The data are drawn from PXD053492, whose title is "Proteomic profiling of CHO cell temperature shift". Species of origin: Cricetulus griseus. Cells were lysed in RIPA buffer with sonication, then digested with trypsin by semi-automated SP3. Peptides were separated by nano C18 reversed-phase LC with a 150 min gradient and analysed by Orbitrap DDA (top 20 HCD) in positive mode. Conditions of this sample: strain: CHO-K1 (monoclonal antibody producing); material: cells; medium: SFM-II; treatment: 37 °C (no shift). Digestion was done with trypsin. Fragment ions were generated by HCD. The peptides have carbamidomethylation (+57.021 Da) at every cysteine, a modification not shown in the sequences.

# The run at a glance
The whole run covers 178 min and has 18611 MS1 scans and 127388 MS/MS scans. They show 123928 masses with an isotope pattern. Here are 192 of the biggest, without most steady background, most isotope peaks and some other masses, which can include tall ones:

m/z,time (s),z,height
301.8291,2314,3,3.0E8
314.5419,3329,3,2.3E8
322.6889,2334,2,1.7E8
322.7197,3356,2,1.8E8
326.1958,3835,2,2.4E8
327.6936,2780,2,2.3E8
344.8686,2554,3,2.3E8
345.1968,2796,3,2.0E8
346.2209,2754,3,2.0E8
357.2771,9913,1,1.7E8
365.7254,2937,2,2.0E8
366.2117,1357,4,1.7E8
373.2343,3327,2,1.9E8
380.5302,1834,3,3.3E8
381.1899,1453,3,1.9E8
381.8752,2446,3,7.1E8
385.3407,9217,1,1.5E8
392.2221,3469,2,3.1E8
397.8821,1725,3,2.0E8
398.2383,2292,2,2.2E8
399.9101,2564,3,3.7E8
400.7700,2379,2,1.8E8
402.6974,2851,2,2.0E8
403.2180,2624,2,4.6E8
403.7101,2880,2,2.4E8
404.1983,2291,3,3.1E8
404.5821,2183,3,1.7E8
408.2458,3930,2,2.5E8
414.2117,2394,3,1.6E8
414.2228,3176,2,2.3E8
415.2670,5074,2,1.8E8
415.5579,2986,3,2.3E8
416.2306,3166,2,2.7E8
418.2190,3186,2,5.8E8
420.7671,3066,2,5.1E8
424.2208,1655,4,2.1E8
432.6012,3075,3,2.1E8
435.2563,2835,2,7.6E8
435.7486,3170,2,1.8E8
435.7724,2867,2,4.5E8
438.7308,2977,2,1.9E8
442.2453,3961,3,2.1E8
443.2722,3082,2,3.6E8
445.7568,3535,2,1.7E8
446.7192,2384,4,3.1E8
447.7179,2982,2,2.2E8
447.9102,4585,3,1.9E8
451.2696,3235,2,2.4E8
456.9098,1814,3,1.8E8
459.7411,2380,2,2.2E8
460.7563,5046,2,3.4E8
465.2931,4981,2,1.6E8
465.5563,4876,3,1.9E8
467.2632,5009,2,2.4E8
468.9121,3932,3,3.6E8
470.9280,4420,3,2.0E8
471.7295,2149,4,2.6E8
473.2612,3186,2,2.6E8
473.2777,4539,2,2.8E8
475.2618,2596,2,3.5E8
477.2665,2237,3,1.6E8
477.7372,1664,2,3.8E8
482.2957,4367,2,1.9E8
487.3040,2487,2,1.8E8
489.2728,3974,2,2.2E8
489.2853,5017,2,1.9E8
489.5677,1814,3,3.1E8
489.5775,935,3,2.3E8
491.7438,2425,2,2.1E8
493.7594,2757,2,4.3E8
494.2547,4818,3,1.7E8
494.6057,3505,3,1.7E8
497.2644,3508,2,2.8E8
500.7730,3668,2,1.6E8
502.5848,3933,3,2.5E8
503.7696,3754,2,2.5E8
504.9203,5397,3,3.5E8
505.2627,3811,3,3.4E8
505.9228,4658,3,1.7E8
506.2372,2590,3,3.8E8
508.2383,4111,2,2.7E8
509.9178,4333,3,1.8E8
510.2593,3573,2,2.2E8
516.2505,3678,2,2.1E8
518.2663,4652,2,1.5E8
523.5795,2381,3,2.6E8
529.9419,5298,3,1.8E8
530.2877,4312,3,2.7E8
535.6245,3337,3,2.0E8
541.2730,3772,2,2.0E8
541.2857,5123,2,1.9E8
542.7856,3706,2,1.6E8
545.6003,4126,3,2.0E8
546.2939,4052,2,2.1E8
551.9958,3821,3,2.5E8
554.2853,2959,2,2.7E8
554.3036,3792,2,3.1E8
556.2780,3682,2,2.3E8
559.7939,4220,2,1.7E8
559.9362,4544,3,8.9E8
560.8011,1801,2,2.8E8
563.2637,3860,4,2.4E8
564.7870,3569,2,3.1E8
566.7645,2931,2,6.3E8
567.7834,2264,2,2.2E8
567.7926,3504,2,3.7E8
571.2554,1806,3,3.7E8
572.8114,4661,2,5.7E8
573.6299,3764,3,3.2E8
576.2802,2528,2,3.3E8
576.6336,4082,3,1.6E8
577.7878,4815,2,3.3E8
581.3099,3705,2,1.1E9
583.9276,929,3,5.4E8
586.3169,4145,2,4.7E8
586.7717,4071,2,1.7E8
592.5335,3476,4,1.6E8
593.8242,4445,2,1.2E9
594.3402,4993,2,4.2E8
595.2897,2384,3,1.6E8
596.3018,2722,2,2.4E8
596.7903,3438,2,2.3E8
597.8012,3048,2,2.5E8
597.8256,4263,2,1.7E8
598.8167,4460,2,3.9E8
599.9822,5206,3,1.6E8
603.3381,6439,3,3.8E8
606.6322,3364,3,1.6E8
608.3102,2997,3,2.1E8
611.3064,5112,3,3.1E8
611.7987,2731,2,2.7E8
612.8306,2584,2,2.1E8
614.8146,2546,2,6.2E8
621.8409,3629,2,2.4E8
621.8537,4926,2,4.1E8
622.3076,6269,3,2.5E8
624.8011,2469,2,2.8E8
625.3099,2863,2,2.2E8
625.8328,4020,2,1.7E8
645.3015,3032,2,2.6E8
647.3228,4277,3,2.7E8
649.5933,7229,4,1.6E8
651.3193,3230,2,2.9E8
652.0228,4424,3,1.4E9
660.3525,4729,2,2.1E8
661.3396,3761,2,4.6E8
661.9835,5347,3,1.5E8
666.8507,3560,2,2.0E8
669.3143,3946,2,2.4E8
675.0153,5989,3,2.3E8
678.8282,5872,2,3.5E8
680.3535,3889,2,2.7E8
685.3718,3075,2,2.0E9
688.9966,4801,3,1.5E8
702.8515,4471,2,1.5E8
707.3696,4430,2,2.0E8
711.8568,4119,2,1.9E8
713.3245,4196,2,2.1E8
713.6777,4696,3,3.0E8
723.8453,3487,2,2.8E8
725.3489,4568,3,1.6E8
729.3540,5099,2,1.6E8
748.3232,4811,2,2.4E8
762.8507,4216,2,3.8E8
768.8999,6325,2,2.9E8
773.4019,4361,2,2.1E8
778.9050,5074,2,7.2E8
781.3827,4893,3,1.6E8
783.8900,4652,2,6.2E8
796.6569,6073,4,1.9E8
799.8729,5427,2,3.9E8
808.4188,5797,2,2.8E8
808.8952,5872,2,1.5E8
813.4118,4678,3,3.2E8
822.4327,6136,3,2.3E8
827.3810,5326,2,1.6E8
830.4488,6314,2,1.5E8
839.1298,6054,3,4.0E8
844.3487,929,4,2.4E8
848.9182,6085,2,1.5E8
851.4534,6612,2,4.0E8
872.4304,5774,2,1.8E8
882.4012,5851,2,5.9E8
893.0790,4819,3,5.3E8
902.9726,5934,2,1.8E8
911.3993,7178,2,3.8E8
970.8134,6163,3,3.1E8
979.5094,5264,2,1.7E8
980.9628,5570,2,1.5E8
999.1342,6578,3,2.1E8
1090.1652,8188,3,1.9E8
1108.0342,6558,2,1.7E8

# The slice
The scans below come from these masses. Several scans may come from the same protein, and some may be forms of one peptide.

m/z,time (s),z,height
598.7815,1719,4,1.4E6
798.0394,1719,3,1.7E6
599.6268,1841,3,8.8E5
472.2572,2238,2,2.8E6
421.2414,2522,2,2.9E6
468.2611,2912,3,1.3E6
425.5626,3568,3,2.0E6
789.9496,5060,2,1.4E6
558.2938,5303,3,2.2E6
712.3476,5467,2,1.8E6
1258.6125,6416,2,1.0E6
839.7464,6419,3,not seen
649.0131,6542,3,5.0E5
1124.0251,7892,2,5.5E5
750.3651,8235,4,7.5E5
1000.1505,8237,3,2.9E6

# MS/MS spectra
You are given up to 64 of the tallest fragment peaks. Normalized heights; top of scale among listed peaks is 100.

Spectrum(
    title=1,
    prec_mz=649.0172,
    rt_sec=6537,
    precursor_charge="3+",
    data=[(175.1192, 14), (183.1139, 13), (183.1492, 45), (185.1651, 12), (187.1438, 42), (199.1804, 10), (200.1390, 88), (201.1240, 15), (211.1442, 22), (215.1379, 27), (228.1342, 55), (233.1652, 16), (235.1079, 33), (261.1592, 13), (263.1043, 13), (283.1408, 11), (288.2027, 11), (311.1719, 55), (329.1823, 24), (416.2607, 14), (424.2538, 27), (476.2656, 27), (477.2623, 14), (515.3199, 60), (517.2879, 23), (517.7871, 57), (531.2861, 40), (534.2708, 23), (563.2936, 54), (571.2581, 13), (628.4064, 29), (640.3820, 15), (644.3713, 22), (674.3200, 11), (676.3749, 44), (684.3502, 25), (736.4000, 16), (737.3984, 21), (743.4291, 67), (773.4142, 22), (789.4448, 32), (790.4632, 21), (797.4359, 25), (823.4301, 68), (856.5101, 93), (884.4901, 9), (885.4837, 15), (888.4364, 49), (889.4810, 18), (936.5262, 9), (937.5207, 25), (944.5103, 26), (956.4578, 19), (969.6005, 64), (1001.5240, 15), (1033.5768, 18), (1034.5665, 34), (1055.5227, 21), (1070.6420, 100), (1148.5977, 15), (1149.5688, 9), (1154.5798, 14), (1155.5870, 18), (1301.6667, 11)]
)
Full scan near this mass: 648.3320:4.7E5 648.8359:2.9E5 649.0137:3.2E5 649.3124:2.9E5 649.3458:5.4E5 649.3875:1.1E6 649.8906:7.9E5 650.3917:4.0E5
ID: KNAPCILFIDEIDAIGR
ID confidence: high
Source protein: AFG3-like protein 1 (H671_3g8729, A0A061IEV7)
Labelled peaks:
* 175.1192 = y1
* 416.2607 = y4
* 531.2861 = y5
* 571.2581 = b5
* 644.3713 = y6
* 684.3502 = b6
* 773.4142 = y7
* 797.4359 = b7
* 888.4364 = y8
* 944.5103 = b8
* 1001.5240 = y9
* 1148.5977 = y10
* 1154.5798 = b10-18
* 1155.5870 = b10-17
* 1301.6667 = b11

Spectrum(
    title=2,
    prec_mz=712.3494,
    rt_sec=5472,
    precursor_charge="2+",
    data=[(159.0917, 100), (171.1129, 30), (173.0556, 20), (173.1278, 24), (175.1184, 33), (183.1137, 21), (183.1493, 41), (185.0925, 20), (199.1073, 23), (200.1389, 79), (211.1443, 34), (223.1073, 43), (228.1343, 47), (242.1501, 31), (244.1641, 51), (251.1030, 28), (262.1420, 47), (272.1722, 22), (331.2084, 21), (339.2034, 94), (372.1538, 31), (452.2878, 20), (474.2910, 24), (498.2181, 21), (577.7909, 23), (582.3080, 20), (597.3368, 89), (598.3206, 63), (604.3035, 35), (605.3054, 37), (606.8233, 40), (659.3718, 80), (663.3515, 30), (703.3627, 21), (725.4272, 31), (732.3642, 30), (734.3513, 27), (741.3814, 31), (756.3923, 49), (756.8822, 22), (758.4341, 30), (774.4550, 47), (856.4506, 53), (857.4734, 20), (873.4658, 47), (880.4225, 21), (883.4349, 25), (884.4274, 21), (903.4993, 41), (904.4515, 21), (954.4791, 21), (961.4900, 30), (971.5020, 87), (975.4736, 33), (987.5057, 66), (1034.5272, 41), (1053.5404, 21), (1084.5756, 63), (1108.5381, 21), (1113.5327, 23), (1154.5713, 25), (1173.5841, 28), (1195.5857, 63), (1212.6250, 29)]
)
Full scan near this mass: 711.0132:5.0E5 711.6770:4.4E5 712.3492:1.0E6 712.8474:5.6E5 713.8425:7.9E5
ID: YSWNDVGQLVDK
ID confidence: high
Source protein: Glycogen debranching enzyme (Agl, A0A9J7F591)
Labelled peaks:
* 159.0917 = imm. W
* 223.1073 = a2
* 251.1030 = b2
* 262.1420 = y2
* 474.2910 = y4
* 659.3718 = y6
* 758.4341 = y7
* 856.4506 = y8-17
* 873.4658 = y8
* 987.5057 = y9
* 1173.5841 = y10

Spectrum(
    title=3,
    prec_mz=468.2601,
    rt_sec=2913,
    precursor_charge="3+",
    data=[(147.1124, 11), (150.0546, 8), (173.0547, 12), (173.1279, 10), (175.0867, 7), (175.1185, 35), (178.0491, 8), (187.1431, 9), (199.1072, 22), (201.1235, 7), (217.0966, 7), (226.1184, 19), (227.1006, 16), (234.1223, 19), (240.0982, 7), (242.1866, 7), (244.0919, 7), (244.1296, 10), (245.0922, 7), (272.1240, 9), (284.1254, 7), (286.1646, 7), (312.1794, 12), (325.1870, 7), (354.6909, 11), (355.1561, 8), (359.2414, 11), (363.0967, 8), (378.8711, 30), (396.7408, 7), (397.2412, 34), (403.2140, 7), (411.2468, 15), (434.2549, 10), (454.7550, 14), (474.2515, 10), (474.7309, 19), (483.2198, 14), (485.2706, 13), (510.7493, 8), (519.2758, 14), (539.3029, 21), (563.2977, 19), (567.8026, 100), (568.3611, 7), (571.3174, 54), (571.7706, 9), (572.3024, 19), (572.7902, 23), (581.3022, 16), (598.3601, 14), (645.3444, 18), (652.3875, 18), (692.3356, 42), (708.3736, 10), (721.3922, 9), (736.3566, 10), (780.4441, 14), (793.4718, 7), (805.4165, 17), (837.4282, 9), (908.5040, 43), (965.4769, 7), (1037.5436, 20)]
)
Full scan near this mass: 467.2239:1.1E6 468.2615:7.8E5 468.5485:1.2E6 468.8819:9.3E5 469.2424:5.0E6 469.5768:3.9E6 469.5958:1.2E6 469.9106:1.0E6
ID: LKQDILEEMRK
ID confidence: very high
Source protein: Protein enabled homolog (A0A8C2QHJ9)
Labelled peaks:
* 147.1124 = y1
* 242.1866 = b2
* 403.2140 = y6^2+
* 434.2549 = y3
* 485.2706 = b4
* 563.2977 = y4
* 572.3024 = y9-18^2+
* 572.7902 = y9-17^2+
* 581.3022 = y9^2+
* 598.3601 = b5
* 645.3444 = y10^2+
* 692.3356 = y5
* 805.4165 = y6
Probably co-isolated: DGVPEGAQLQVHR, 3+, precursor 469.24. Ions: b2 173.0547, y1 175.1185, b3 272.1240, y2 312.1794, y3 411.2468, y4 539.3029, y5 652.3875, y6 780.4441, y8 908.5040, y9 1037.5436

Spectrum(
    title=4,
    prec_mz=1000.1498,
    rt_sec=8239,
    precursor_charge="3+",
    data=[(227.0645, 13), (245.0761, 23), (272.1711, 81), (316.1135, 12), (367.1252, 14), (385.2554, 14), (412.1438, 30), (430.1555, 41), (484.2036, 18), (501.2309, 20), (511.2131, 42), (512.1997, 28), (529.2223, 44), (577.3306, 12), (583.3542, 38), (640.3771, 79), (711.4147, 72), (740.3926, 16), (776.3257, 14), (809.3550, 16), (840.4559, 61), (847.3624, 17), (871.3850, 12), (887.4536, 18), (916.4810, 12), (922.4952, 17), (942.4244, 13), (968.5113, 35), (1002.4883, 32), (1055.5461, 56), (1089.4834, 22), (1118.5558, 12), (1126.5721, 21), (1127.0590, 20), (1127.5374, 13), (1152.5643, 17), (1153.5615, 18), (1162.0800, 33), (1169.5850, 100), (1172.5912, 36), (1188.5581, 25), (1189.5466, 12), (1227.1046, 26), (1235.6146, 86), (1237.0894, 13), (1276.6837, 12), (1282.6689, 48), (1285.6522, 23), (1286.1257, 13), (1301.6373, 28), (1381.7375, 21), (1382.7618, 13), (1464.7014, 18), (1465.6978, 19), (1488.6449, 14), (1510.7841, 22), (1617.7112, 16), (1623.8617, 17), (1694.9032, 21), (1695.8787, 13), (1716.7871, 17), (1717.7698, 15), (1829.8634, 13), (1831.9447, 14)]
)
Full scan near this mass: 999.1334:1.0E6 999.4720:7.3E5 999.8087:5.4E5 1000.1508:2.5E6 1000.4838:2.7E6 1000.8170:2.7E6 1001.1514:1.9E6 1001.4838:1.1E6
ID: EDANVFASAMMHALEVLNSQEAGPTLPR
ID confidence: very high
Source protein: Protein enabled homolog (A0A8C2QHJ9)
Labelled peaks:
* 227.0645 = b2-18
* 245.0761 = b2
* 272.1711 = y2
* 316.1135 = b3
* 385.2554 = y3
* 412.1438 = b4-18
* 430.1555 = b4
* 501.2309 = a5
* 511.2131 = b5-18
* 512.1997 = b5-17
* 529.2223 = b5
* 583.3542 = y5
* 640.3771 = y6
* 711.4147 = y7
* 809.3550 = b15^2+
* 840.4559 = y8
* 916.4810 = y17^2+
* 968.5113 = y9
* 1055.5461 = y10
* 1126.5721 = y21^2+
* 1152.5643 = y11-17
* 1153.5615 = y22-17^2+
* 1162.0800 = y22^2+
* 1169.5850 = y11
* 1227.1046 = y23-17^2+
* 1235.6146 = y23^2+
* 1282.6689 = y12
* 1381.7375 = y13
* 1488.6449 = b14
* 1510.7841 = y14
* 1617.7112 = b15
* 1623.8617 = y15
* 1694.9032 = y16
* 1716.7871 = b16
* 1829.8634 = b17
* 1831.9447 = y17
Probably co-isolated: TLSSSTQASIEIDSLYEGIDFYTSITR, 3+, precursor 999.82. Ions: y5 577.3306, y6 740.3926, y8 1002.4883, y10 1172.5912, y11 1301.6373, y12 1464.7014

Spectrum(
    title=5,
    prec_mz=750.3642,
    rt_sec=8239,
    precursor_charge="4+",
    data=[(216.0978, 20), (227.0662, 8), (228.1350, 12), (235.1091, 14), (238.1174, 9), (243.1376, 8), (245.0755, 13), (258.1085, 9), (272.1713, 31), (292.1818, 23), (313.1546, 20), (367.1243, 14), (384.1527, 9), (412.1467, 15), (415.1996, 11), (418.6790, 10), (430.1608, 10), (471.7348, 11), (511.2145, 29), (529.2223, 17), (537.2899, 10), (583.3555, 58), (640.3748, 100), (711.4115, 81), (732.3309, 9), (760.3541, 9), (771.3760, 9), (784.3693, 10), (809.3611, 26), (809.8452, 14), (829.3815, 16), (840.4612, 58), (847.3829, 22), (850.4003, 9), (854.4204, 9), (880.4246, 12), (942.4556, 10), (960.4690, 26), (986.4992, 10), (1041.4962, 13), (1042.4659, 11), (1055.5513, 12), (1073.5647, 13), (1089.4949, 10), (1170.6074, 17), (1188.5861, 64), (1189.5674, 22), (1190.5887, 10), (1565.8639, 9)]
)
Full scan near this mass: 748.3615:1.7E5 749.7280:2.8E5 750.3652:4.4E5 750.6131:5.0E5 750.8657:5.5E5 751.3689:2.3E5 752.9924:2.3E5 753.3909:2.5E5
Same neutral mass as scan 4, at another charge and at about the same time. The peaks in common include scan 4's b5, b15^2+, y2, y5, y6, y7, y8 and y10.
ID: EDANVFASAMMHALEVLNSQEAGPTLPR
ID confidence: high
Source protein: Protein enabled homolog (A0A8C2QHJ9)
Labelled peaks:
* 216.0978 = int. SQ
* 227.0662 = b2-18
* 228.1350 = int. LN
* 245.0755 = b2
* 258.1085 = int. QE
* 272.1713 = y2
* 292.1818 = y5^2+
* 412.1467 = b4-18
* 430.1608 = b4
* 511.2145 = b5-18
* 529.2223 = b5
* 583.3555 = y5
* 640.3748 = y6
* 711.4115 = y7
* 809.3611 = b15^2+
* 840.4612 = y8
* 1055.5513 = y10

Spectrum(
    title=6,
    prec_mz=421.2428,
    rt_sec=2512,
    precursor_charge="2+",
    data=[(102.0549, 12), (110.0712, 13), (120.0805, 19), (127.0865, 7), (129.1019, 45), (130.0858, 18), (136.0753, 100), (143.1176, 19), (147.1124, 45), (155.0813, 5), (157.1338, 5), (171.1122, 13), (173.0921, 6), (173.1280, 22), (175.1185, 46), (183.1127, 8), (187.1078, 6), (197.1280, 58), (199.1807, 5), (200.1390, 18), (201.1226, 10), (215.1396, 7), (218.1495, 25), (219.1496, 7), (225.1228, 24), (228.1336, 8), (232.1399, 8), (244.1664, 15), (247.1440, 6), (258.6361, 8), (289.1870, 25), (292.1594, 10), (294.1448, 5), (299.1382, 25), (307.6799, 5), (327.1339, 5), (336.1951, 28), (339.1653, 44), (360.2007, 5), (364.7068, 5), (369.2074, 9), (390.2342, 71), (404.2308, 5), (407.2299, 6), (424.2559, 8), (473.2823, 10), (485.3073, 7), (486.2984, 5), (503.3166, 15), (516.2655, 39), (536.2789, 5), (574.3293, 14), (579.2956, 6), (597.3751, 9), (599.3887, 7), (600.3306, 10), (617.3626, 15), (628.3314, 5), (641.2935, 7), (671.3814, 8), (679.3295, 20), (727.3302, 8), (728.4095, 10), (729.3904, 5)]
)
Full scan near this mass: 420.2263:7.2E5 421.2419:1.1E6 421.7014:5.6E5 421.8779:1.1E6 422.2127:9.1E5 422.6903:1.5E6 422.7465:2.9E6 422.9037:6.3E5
ID: LGPTLQGR
ID confidence: high
Source protein: Glycogen debranching enzyme (Agl, A0A9J7F591)
Labelled peaks:
* 143.1176 = a2
* 171.1122 = b2
* 175.1185 = y1
* 232.1399 = y2
* 336.1951 = y6^2+
* 360.2007 = y3
* 364.7068 = y7^2+
* 473.2823 = y4
* 574.3293 = y5
* 671.3814 = y6
* 728.4095 = y7

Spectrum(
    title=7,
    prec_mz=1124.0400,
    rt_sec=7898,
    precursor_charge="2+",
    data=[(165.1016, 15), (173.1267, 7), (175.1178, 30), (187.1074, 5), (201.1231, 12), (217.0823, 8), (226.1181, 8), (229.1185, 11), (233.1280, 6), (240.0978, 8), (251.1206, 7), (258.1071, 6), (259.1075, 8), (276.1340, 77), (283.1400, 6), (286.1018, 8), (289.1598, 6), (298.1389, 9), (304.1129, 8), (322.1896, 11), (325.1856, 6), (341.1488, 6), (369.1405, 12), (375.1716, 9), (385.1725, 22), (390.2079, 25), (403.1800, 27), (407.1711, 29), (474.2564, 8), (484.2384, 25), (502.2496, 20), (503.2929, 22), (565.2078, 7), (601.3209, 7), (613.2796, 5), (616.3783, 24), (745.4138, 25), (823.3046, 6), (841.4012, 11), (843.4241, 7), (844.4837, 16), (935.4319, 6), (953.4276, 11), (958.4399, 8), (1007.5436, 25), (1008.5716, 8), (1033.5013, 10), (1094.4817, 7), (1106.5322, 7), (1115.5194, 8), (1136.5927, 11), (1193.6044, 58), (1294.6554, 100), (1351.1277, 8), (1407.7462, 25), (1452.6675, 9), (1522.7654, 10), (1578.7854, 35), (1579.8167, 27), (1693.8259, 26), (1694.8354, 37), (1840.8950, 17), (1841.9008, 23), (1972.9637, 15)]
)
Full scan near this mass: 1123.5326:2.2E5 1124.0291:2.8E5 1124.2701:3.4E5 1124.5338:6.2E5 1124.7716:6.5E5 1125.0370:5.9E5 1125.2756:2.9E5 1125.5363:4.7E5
ID: FQMFDGNITGEYVELLTNR
ID confidence: very high
Source protein: Activator of 90 kDa heat shock protein ATPase homolog 2 isoform X3 (Ahsa2p, A0A9J7EV46)
Labelled peaks:
* 175.1178 = y1
* 201.1231 = int. VE-28
* 229.1185 = int. VE
* 259.1075 = b2-17
* 276.1340 = b2
* 289.1598 = y2
* 390.2079 = y3
* 407.1711 = b3
* 503.2929 = y4
* 616.3783 = y5
* 745.4138 = y6
* 823.3046 = b7-17
* 844.4837 = y7
* 953.4276 = b8
* 1007.5436 = y8
* 1115.5194 = p-17^2+
* 1136.5927 = y9
* 1193.6044 = y10
* 1294.6554 = y11
* 1407.7462 = y12
* 1578.7854 = y14
* 1693.8259 = y15
* 1694.8354 = y15 iso1
* 1840.8950 = y16
* 1841.9008 = y16 iso1

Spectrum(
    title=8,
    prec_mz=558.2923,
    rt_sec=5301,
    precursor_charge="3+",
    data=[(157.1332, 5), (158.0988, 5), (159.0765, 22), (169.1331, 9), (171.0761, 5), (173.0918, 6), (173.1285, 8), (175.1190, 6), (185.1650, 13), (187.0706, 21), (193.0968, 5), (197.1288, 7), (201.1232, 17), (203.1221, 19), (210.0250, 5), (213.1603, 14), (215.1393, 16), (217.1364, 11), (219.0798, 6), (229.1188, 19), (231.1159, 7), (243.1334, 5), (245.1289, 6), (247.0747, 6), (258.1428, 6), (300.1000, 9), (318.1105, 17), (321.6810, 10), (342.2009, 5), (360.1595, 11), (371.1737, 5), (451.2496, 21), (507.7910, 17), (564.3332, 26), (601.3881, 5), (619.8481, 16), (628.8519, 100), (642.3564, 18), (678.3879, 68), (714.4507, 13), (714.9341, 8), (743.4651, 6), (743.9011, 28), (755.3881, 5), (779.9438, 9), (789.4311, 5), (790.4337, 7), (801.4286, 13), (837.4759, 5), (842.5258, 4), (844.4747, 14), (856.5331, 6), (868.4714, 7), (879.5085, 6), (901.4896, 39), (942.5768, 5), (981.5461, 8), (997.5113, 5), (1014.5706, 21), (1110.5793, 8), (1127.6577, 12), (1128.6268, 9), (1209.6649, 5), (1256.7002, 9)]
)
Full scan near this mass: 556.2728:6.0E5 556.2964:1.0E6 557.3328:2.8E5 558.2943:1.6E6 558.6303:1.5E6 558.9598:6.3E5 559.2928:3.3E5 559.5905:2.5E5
ID: ADMVELLGPRPFAEK
ID confidence: very high
Source protein: AFG3-like protein 1 (H671_3g8729, A0A061IEV7)
Labelled peaks:
* 159.0765 = a2
* 187.0706 = b2
* 201.1232 = int. VE-28
* 203.1221 = int. MV-28
* 215.1393 = int. EL-28
* 219.0798 = int. DM-28
* 229.1188 = int. VE
* 231.1159 = int. MV
* 243.1334 = int. EL
* 245.1289 = int. PF
* 247.0747 = int. DM
* 258.1428 = y2-18
* 300.1000 = b3-18
* 318.1105 = b3
* 342.2009 = int. VEL
* 360.1595 = int. MVE
* 451.2496 = y8^2+
* 507.7910 = y9^2+
* 564.3332 = y10^2+
* 619.8481 = y11-18^2+
* 628.8519 = y11^2+
* 678.3879 = y12^2+
* 743.9011 = y13^2+
* 755.3881 = b14-17^2+
* 801.4286 = y14^2+
* 844.4747 = y7
* 901.4896 = y8
* 1014.5706 = y9
* 1127.6577 = y10
* 1256.7002 = y11

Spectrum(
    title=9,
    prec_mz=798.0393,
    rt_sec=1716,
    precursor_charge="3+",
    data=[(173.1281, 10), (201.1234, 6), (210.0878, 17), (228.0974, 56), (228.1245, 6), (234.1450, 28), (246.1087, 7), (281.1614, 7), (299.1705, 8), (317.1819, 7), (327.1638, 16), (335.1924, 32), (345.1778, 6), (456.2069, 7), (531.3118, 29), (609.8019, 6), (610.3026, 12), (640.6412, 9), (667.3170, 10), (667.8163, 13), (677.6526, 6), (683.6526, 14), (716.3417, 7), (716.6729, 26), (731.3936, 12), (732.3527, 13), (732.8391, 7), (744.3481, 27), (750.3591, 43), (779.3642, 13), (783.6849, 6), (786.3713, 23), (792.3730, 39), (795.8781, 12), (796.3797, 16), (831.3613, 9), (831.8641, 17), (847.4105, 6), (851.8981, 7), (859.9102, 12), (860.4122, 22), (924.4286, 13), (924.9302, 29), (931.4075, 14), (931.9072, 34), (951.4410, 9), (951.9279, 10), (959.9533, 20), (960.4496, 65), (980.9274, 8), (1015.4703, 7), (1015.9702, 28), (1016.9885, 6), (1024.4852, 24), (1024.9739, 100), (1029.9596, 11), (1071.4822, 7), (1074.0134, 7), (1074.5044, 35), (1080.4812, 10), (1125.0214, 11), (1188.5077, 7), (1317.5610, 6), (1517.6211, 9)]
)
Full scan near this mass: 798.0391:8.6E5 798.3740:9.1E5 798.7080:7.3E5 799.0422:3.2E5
ID: GSTVEAEQKEDRSEDAEPVTSK
ID confidence: very high
Source protein: Protein enabled homolog (A0A8C2QHJ9)
Labelled peaks:
* 228.0974 = b3-18
* 234.1450 = y2
* 246.1087 = b3
* 317.1819 = y3-18
* 327.1638 = b4-18
* 335.1924 = y3
* 345.1778 = b4
* 456.2069 = b5-18
* 531.3118 = y5
* 609.8019 = y11^2+
* 667.3170 = y12^2+
* 667.8163 = y12^2+ iso1
* 716.3417 = y19^3+
* 731.3936 = y7
* 792.3730 = p-17^3+
* 795.8781 = y14^2+
* 796.3797 = y14^2+ iso1
* 831.3613 = b15^2+
* 831.8641 = b15^2+ iso1
* 859.9102 = y15^2+
* 860.4122 = y15^2+ iso1
* 924.4286 = y16^2+
* 931.4075 = b17^2+
* 951.4410 = y17-17^2+
* 959.9533 = y17^2+
* 1015.4703 = y18-18^2+
* 1015.9702 = y18-17^2+
* 1024.4852 = y18^2+
* 1071.4822 = b20-17^2+
* 1074.0134 = y19^2+

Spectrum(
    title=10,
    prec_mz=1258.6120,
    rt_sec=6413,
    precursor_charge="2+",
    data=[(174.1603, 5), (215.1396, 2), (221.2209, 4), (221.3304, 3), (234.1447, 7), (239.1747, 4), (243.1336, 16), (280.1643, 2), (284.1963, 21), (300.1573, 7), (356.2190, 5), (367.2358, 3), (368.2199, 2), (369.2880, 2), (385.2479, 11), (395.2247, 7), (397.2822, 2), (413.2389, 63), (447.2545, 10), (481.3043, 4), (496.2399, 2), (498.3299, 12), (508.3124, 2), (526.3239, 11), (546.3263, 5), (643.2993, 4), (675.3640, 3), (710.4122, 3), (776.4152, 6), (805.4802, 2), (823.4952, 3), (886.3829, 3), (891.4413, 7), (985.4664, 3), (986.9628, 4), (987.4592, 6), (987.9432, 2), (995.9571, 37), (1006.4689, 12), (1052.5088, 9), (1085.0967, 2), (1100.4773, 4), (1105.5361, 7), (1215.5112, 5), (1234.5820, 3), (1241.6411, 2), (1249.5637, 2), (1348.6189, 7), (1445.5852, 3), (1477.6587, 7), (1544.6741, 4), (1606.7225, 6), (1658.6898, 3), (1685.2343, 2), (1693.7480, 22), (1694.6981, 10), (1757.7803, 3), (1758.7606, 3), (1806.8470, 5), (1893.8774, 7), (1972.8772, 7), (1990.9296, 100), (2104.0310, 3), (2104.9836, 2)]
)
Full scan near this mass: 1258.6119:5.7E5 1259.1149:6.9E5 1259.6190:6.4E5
ID: GLIEIPSLSEENEVDDTEVNVSK
ID confidence: very high
Source protein: Activator of 90 kDa heat shock protein ATPase homolog 2 isoform X3 (Ahsa2p, A0A9J7EV46)
Labelled peaks:
* 215.1396 = int. IE-28
* 234.1447 = y2
* 243.1336 = int. IE
* 284.1963 = b3
* 356.2190 = int. LIE
* 385.2479 = a4
* 395.2247 = b4-18
* 413.2389 = b4
* 447.2545 = y4
* 498.3299 = a5
* 508.3124 = b5-18
* 526.3239 = b5
* 546.3263 = y5
* 675.3640 = y6
* 710.4122 = b7
* 776.4152 = y7
* 805.4802 = b8-18
* 823.4952 = b8
* 891.4413 = y8
* 986.9628 = y18-18^2+
* 987.4592 = y18-17^2+
* 995.9571 = y18^2+
* 1006.4689 = y9
* 1052.5088 = y19^2+
* 1105.5361 = y10
* 1234.5820 = y11
* 1348.6189 = y12
* 1477.6587 = y13
* 1606.7225 = y14
* 1693.7480 = y15
* 1806.8470 = y16
* 1893.8774 = y17
* 1972.8772 = y18-18
* 1990.9296 = y18
* 2104.0310 = y19

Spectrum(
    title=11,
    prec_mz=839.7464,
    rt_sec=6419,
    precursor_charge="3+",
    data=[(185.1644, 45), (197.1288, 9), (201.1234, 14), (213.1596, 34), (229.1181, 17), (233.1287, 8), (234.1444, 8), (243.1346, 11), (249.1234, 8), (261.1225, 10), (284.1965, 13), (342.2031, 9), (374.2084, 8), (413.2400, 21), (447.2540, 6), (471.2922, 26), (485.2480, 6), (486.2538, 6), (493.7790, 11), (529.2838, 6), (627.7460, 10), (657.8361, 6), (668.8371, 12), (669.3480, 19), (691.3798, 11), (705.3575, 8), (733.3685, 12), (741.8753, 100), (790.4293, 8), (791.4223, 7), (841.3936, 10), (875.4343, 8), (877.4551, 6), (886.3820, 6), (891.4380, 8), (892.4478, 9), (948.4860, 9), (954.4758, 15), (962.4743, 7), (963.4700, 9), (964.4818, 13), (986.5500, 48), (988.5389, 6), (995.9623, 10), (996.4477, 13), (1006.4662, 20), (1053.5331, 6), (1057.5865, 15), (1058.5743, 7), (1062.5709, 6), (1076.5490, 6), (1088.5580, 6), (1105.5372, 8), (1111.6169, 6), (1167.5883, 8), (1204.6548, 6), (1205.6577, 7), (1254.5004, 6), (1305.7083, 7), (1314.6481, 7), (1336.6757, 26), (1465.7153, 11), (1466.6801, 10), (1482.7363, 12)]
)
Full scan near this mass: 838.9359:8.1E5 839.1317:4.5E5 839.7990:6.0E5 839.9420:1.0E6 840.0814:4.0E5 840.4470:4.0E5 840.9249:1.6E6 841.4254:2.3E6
ID: GLIEIPSLSEENEVDDTEVNVSK with an M+1 precursor
ID confidence: high
Other candidates: GLIEIPSLSEEN[+0.9840]EVDDTEVNVSK, very low
Source protein: Activator of 90 kDa heat shock protein ATPase homolog 2 isoform X3 (Ahsa2p, A0A9J7EV46)
Labelled peaks, assuming the first:
* 234.1444 = y2
* 284.1965 = b3
* 413.2400 = b4
* 447.2540 = y4
* 891.4380 = y8
* 892.4478 = y8 iso1
* 995.9623 = y18^2+
* 1006.4662 = y9
* 1105.5372 = y10

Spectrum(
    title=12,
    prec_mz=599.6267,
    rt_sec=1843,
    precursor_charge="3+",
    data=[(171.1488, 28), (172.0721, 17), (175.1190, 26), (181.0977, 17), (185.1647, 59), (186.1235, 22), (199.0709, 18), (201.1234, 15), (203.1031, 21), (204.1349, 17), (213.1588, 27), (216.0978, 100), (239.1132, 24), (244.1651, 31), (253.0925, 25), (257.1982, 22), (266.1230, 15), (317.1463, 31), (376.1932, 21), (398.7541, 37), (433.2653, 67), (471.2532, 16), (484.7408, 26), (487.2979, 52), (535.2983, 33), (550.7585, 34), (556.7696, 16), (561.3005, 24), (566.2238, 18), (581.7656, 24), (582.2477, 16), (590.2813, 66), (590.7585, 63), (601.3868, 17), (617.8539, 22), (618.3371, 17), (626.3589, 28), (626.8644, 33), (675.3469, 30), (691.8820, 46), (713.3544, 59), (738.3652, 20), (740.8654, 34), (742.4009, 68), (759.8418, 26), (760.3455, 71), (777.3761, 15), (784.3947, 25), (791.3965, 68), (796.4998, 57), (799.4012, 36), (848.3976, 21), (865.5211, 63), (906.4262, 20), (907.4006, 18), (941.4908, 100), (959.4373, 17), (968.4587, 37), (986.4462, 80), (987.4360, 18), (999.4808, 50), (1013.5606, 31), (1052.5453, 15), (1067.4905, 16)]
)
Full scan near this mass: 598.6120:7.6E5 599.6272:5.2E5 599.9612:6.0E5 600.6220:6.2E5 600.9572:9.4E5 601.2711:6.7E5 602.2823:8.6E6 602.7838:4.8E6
ID: TNTMNGSKS[+79.9663]PVISRPK
ID confidence: high
Source protein: Protein enabled homolog (A0A8C2QHJ9)
Labelled peaks:
* 199.0709 = b2-17
* 216.0978 = b2
* 244.1651 = y2
* 317.1463 = b3
* 398.7541 = y7^2+
* 433.2653 = y8-98^2+
* 487.2979 = y4
* 618.3371 = y11^2+
* 626.3589 = y12-98^2+
* 626.8644 = y12-98^2+ iso1
* 675.3469 = y12^2+
* 691.8820 = y13-98^2+
* 740.8654 = y13^2+
* 742.4009 = y14-98^2+
* 777.3761 = b14^2+
* 791.3965 = y14^2+
* 796.4998 = y7
* 865.5211 = y8-98

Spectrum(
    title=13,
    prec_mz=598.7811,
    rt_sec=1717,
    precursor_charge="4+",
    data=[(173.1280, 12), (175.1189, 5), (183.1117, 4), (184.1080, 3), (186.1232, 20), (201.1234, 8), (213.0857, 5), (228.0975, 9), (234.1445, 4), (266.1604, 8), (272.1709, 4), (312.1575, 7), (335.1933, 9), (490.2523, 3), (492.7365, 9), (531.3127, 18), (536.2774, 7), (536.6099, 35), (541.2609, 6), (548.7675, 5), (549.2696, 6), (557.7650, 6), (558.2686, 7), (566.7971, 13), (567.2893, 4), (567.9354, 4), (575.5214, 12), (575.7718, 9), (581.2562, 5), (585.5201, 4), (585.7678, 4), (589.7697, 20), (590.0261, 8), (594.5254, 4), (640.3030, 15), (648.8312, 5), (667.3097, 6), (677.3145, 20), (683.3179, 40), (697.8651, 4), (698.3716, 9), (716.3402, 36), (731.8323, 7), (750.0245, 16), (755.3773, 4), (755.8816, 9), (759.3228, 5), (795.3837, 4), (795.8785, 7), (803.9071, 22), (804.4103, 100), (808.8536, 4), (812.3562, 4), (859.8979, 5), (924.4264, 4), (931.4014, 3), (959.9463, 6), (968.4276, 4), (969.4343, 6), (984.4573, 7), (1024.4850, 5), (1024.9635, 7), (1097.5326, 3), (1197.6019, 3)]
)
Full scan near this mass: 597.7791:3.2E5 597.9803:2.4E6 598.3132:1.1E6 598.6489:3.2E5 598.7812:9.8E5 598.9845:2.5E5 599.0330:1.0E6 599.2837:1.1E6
The same neutral mass as scan 9, in a different charge state and at about the same time. The peaks in common include scan 9's y5, y12^2+, y14^2+, y15^2+, y16^2+, y17^2+, y18^2+ and y19^3+.
ID: GSTVEAEQKEDRSEDAEPVTSK
ID confidence: very high
Source protein: Protein enabled homolog (A0A8C2QHJ9)
Labelled peaks:
* 228.0975 = b3-18
* 234.1445 = y2
* 266.1604 = y5^2+
* 335.1933 = y3
* 531.3127 = y5
* 594.5254 = p-17^4+
* 640.3030 = y17^3+
* 667.3097 = y12^2+
* 683.3179 = y18^3+
* 716.3402 = y19^3+
* 731.8323 = y13^2+
* 750.0245 = y20^3+
* 795.8785 = y14^2+
* 859.8979 = y15^2+
* 924.4264 = y16^2+
* 931.4014 = b17^2+
* 959.9463 = y17^2+
* 1024.4850 = y18^2+

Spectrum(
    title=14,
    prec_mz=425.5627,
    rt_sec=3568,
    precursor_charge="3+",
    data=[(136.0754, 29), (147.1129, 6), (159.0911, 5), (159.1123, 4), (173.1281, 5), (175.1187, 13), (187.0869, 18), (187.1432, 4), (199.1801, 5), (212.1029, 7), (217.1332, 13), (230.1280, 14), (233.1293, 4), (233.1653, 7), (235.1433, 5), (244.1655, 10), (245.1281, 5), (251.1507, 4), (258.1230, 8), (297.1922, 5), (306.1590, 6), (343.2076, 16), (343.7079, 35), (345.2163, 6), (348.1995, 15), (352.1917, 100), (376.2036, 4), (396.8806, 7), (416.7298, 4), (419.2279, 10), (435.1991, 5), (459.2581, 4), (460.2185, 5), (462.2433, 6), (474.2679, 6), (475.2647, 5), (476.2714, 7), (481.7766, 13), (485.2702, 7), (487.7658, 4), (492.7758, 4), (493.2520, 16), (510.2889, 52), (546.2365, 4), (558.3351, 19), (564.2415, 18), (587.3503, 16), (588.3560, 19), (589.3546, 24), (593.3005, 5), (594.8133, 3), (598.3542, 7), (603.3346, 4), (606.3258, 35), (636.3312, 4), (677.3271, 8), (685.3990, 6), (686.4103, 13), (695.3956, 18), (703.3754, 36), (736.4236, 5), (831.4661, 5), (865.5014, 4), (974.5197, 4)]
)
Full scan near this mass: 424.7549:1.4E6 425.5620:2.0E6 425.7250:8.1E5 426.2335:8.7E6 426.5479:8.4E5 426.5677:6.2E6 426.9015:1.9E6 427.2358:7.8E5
Against scan 3, this peptide measures about 128.09 Da lighter. Recurring here: that scan's b4 and b5. Shifted by that mass: scan 3's y3 to 306.1590 (y2 here), y4 to 435.1991 (y3 here), y5 to 564.2415 (y4 here), y6 to 677.3271 (y5 here).
ID: LKQDILEEMR
ID confidence: high
Source protein: Protein enabled homolog (A0A8C2QHJ9)
Labelled peaks:
* 175.1187 = y1
* 306.1590 = y2
* 435.1991 = y3
* 485.2702 = b4
* 546.2365 = y4-18
* 564.2415 = y4
* 598.3542 = b5
* 677.3271 = y5

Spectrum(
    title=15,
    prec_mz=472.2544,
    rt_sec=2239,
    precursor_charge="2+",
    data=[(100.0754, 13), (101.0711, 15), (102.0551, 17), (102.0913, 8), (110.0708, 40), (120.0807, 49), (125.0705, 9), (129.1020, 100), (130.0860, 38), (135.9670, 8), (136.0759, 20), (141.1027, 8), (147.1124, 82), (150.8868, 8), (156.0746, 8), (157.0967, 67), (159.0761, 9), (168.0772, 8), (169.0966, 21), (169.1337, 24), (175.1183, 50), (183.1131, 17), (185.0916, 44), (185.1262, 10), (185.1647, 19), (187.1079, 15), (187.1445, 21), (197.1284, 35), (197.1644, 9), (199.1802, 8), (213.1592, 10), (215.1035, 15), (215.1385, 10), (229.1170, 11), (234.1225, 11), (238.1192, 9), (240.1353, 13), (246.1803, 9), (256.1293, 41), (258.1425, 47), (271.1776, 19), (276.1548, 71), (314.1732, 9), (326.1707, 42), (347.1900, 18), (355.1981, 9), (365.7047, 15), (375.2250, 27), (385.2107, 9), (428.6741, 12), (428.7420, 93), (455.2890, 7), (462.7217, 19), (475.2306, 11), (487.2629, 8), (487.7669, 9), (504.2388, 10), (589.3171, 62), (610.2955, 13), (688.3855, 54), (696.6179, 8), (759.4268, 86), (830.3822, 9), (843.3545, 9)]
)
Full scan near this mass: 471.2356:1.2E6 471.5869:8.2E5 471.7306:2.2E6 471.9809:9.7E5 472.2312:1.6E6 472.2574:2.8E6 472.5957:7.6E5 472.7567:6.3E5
ID: SPAVLEAEK
ID confidence: very high
Source protein: Activator of 90 kDa heat shock protein ATPase homolog 2 isoform X3 (Ahsa2p, A0A9J7EV46)
Labelled peaks:
* 102.0551 = imm. E
* 129.1020 = y1-18
* 130.0860 = y1-17
* 141.1027 = int. PA-28
* 147.1124 = y1
* 157.0967 = a2
* 169.0966 = int. PA
* 185.0916 = b2
* 185.1647 = int. VL-28
* 213.1592 = int. VL
* 238.1192 = b3-18
* 256.1293 = b3
* 258.1425 = y2-18
* 276.1548 = y2
* 347.1900 = y3
* 355.1981 = b4
* 428.7420 = y8^2+
* 589.3171 = y5
* 688.3855 = y6
* 759.4268 = y7

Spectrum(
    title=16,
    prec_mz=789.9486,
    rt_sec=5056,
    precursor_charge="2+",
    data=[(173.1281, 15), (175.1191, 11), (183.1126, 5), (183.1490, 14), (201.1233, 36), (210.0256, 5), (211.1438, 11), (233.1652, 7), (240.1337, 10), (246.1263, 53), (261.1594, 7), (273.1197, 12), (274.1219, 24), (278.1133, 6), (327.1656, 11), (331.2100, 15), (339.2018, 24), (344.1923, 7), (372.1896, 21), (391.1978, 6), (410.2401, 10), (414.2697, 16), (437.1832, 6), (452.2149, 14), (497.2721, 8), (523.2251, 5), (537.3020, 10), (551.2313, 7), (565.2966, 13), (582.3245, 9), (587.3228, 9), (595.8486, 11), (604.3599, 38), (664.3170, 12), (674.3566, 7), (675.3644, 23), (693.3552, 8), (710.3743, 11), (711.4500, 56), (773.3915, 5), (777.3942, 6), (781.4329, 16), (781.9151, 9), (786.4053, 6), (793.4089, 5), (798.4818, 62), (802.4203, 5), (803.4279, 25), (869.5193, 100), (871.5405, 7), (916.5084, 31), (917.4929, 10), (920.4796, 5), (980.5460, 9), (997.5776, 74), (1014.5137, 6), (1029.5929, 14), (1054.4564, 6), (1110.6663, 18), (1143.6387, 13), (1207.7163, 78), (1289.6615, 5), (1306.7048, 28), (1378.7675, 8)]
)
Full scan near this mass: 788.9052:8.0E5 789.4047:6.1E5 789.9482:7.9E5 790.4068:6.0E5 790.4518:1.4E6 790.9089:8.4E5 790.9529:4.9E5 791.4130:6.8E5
ID: VTGNPLQASPVALGVR
ID confidence: very high
Source protein: a variant or close relative of Activator of 90 kDa heat shock protein ATPase homolog 2 isoform X3 (Ahsa2p, A0A9J7EV46)
Labelled peaks:
* 173.1281 = a2
* 175.1191 = y1
* 183.1126 = b2-18
* 183.1490 = int. PL-28
* 201.1233 = b2
* 211.1438 = int. PL
* 240.1337 = b3-18
* 273.1197 = int. TGN
* 331.2100 = y3
* 339.2018 = int. PLQ
* 344.1923 = a4
* 372.1896 = b4
* 410.2401 = int. PLQA
* 452.2149 = b5-17
* 497.2721 = int. PLQAS
* 565.2966 = b6-17
* 582.3245 = b6
* 595.8486 = y12-17^2+
* 604.3599 = y12^2+
* 693.3552 = b7-17
* 711.4500 = y7
* 798.4818 = y8
* 869.5193 = y9
* 980.5460 = y10-17
* 997.5776 = y10
* 1110.6663 = y11
* 1207.7163 = y12
* 1378.7675 = y14
Probably co-isolated: CIYNLLQSSSPAVK, 2+, precursor 790.41. Ions: b2 274.1219, y4 414.2697, b3 437.1832, b4 551.2313, b5 664.3170, y7 675.3644, b6 777.3942, y8 803.4279, y9 916.5084, y10 1029.5929, y11 1143.6387, y12 1306.7048

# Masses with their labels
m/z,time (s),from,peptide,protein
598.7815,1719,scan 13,GSTVEAEQKEDRSEDAEPVTSK,Protein enabled homolog (A0A8C2QHJ9)
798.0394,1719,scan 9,GSTVEAEQKEDRSEDAEPVTSK,Protein enabled homolog (A0A8C2QHJ9)
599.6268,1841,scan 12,TNTMNGSKS[+79.9663]PVISRPK,Protein enabled homolog (A0A8C2QHJ9)
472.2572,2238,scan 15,SPAVLEAEK,Ahsa2p
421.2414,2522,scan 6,LGPTLQGR,Agl
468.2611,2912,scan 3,LKQDILEEMRK,Protein enabled homolog (A0A8C2QHJ9)
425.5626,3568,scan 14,LKQDILEEMR,Protein enabled homolog (A0A8C2QHJ9)
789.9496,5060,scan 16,VTGNPLQASPVALGVR,a variant or close relative of Ahsa2p
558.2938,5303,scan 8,ADMVELLGPRPFAEK,AFG3-like protein 1 (A0A061IEV7)
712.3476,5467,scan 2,YSWNDVGQLVDK,Agl
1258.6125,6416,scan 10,GLIEIPSLSEENEVDDTEVNVSK,Ahsa2p
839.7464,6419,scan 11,GLIEIPSLSEENEVDDTEVNVSK with an M+1 precursor,Ahsa2p
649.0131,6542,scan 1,KNAPCILFIDEIDAIGR,AFG3-like protein 1 (A0A061IEV7)
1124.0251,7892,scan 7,FQMFDGNITGEYVELLTNR,Ahsa2p
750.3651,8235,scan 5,EDANVFASAMMHALEVLNSQEAGPTLPR,Protein enabled homolog (A0A8C2QHJ9)
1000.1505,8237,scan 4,EDANVFASAMMHALEVLNSQEAGPTLPR,Protein enabled homolog (A0A8C2QHJ9)

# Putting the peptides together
- Scans 1 and 8: 2 peptides of AFG3-like protein 1 (H671_3g8729, A0A061IEV7). These scans cover residues 390-406 and 736-750 of its 794 residues.
- Scans 2 and 6: 2 peptides of Glycogen debranching enzyme (Agl, A0A9J7F591). These scans cover residues 35-42 and 192-203 of its 1532 residues.
- Scans 3, 4, 5, 9, 12, 13 and 14: 5 peptides of Protein enabled homolog (A0A8C2QHJ9). These scans cover residues 95-122, 664-685, 702-717 and 739-749 of its 772 residues.
- Scans 7, 10, 11, 15 and 16: 4 peptides of Activator of 90 kDa heat shock protein ATPase homolog 2 isoform X3 (Ahsa2p, A0A9J7EV46) or of its close relatives.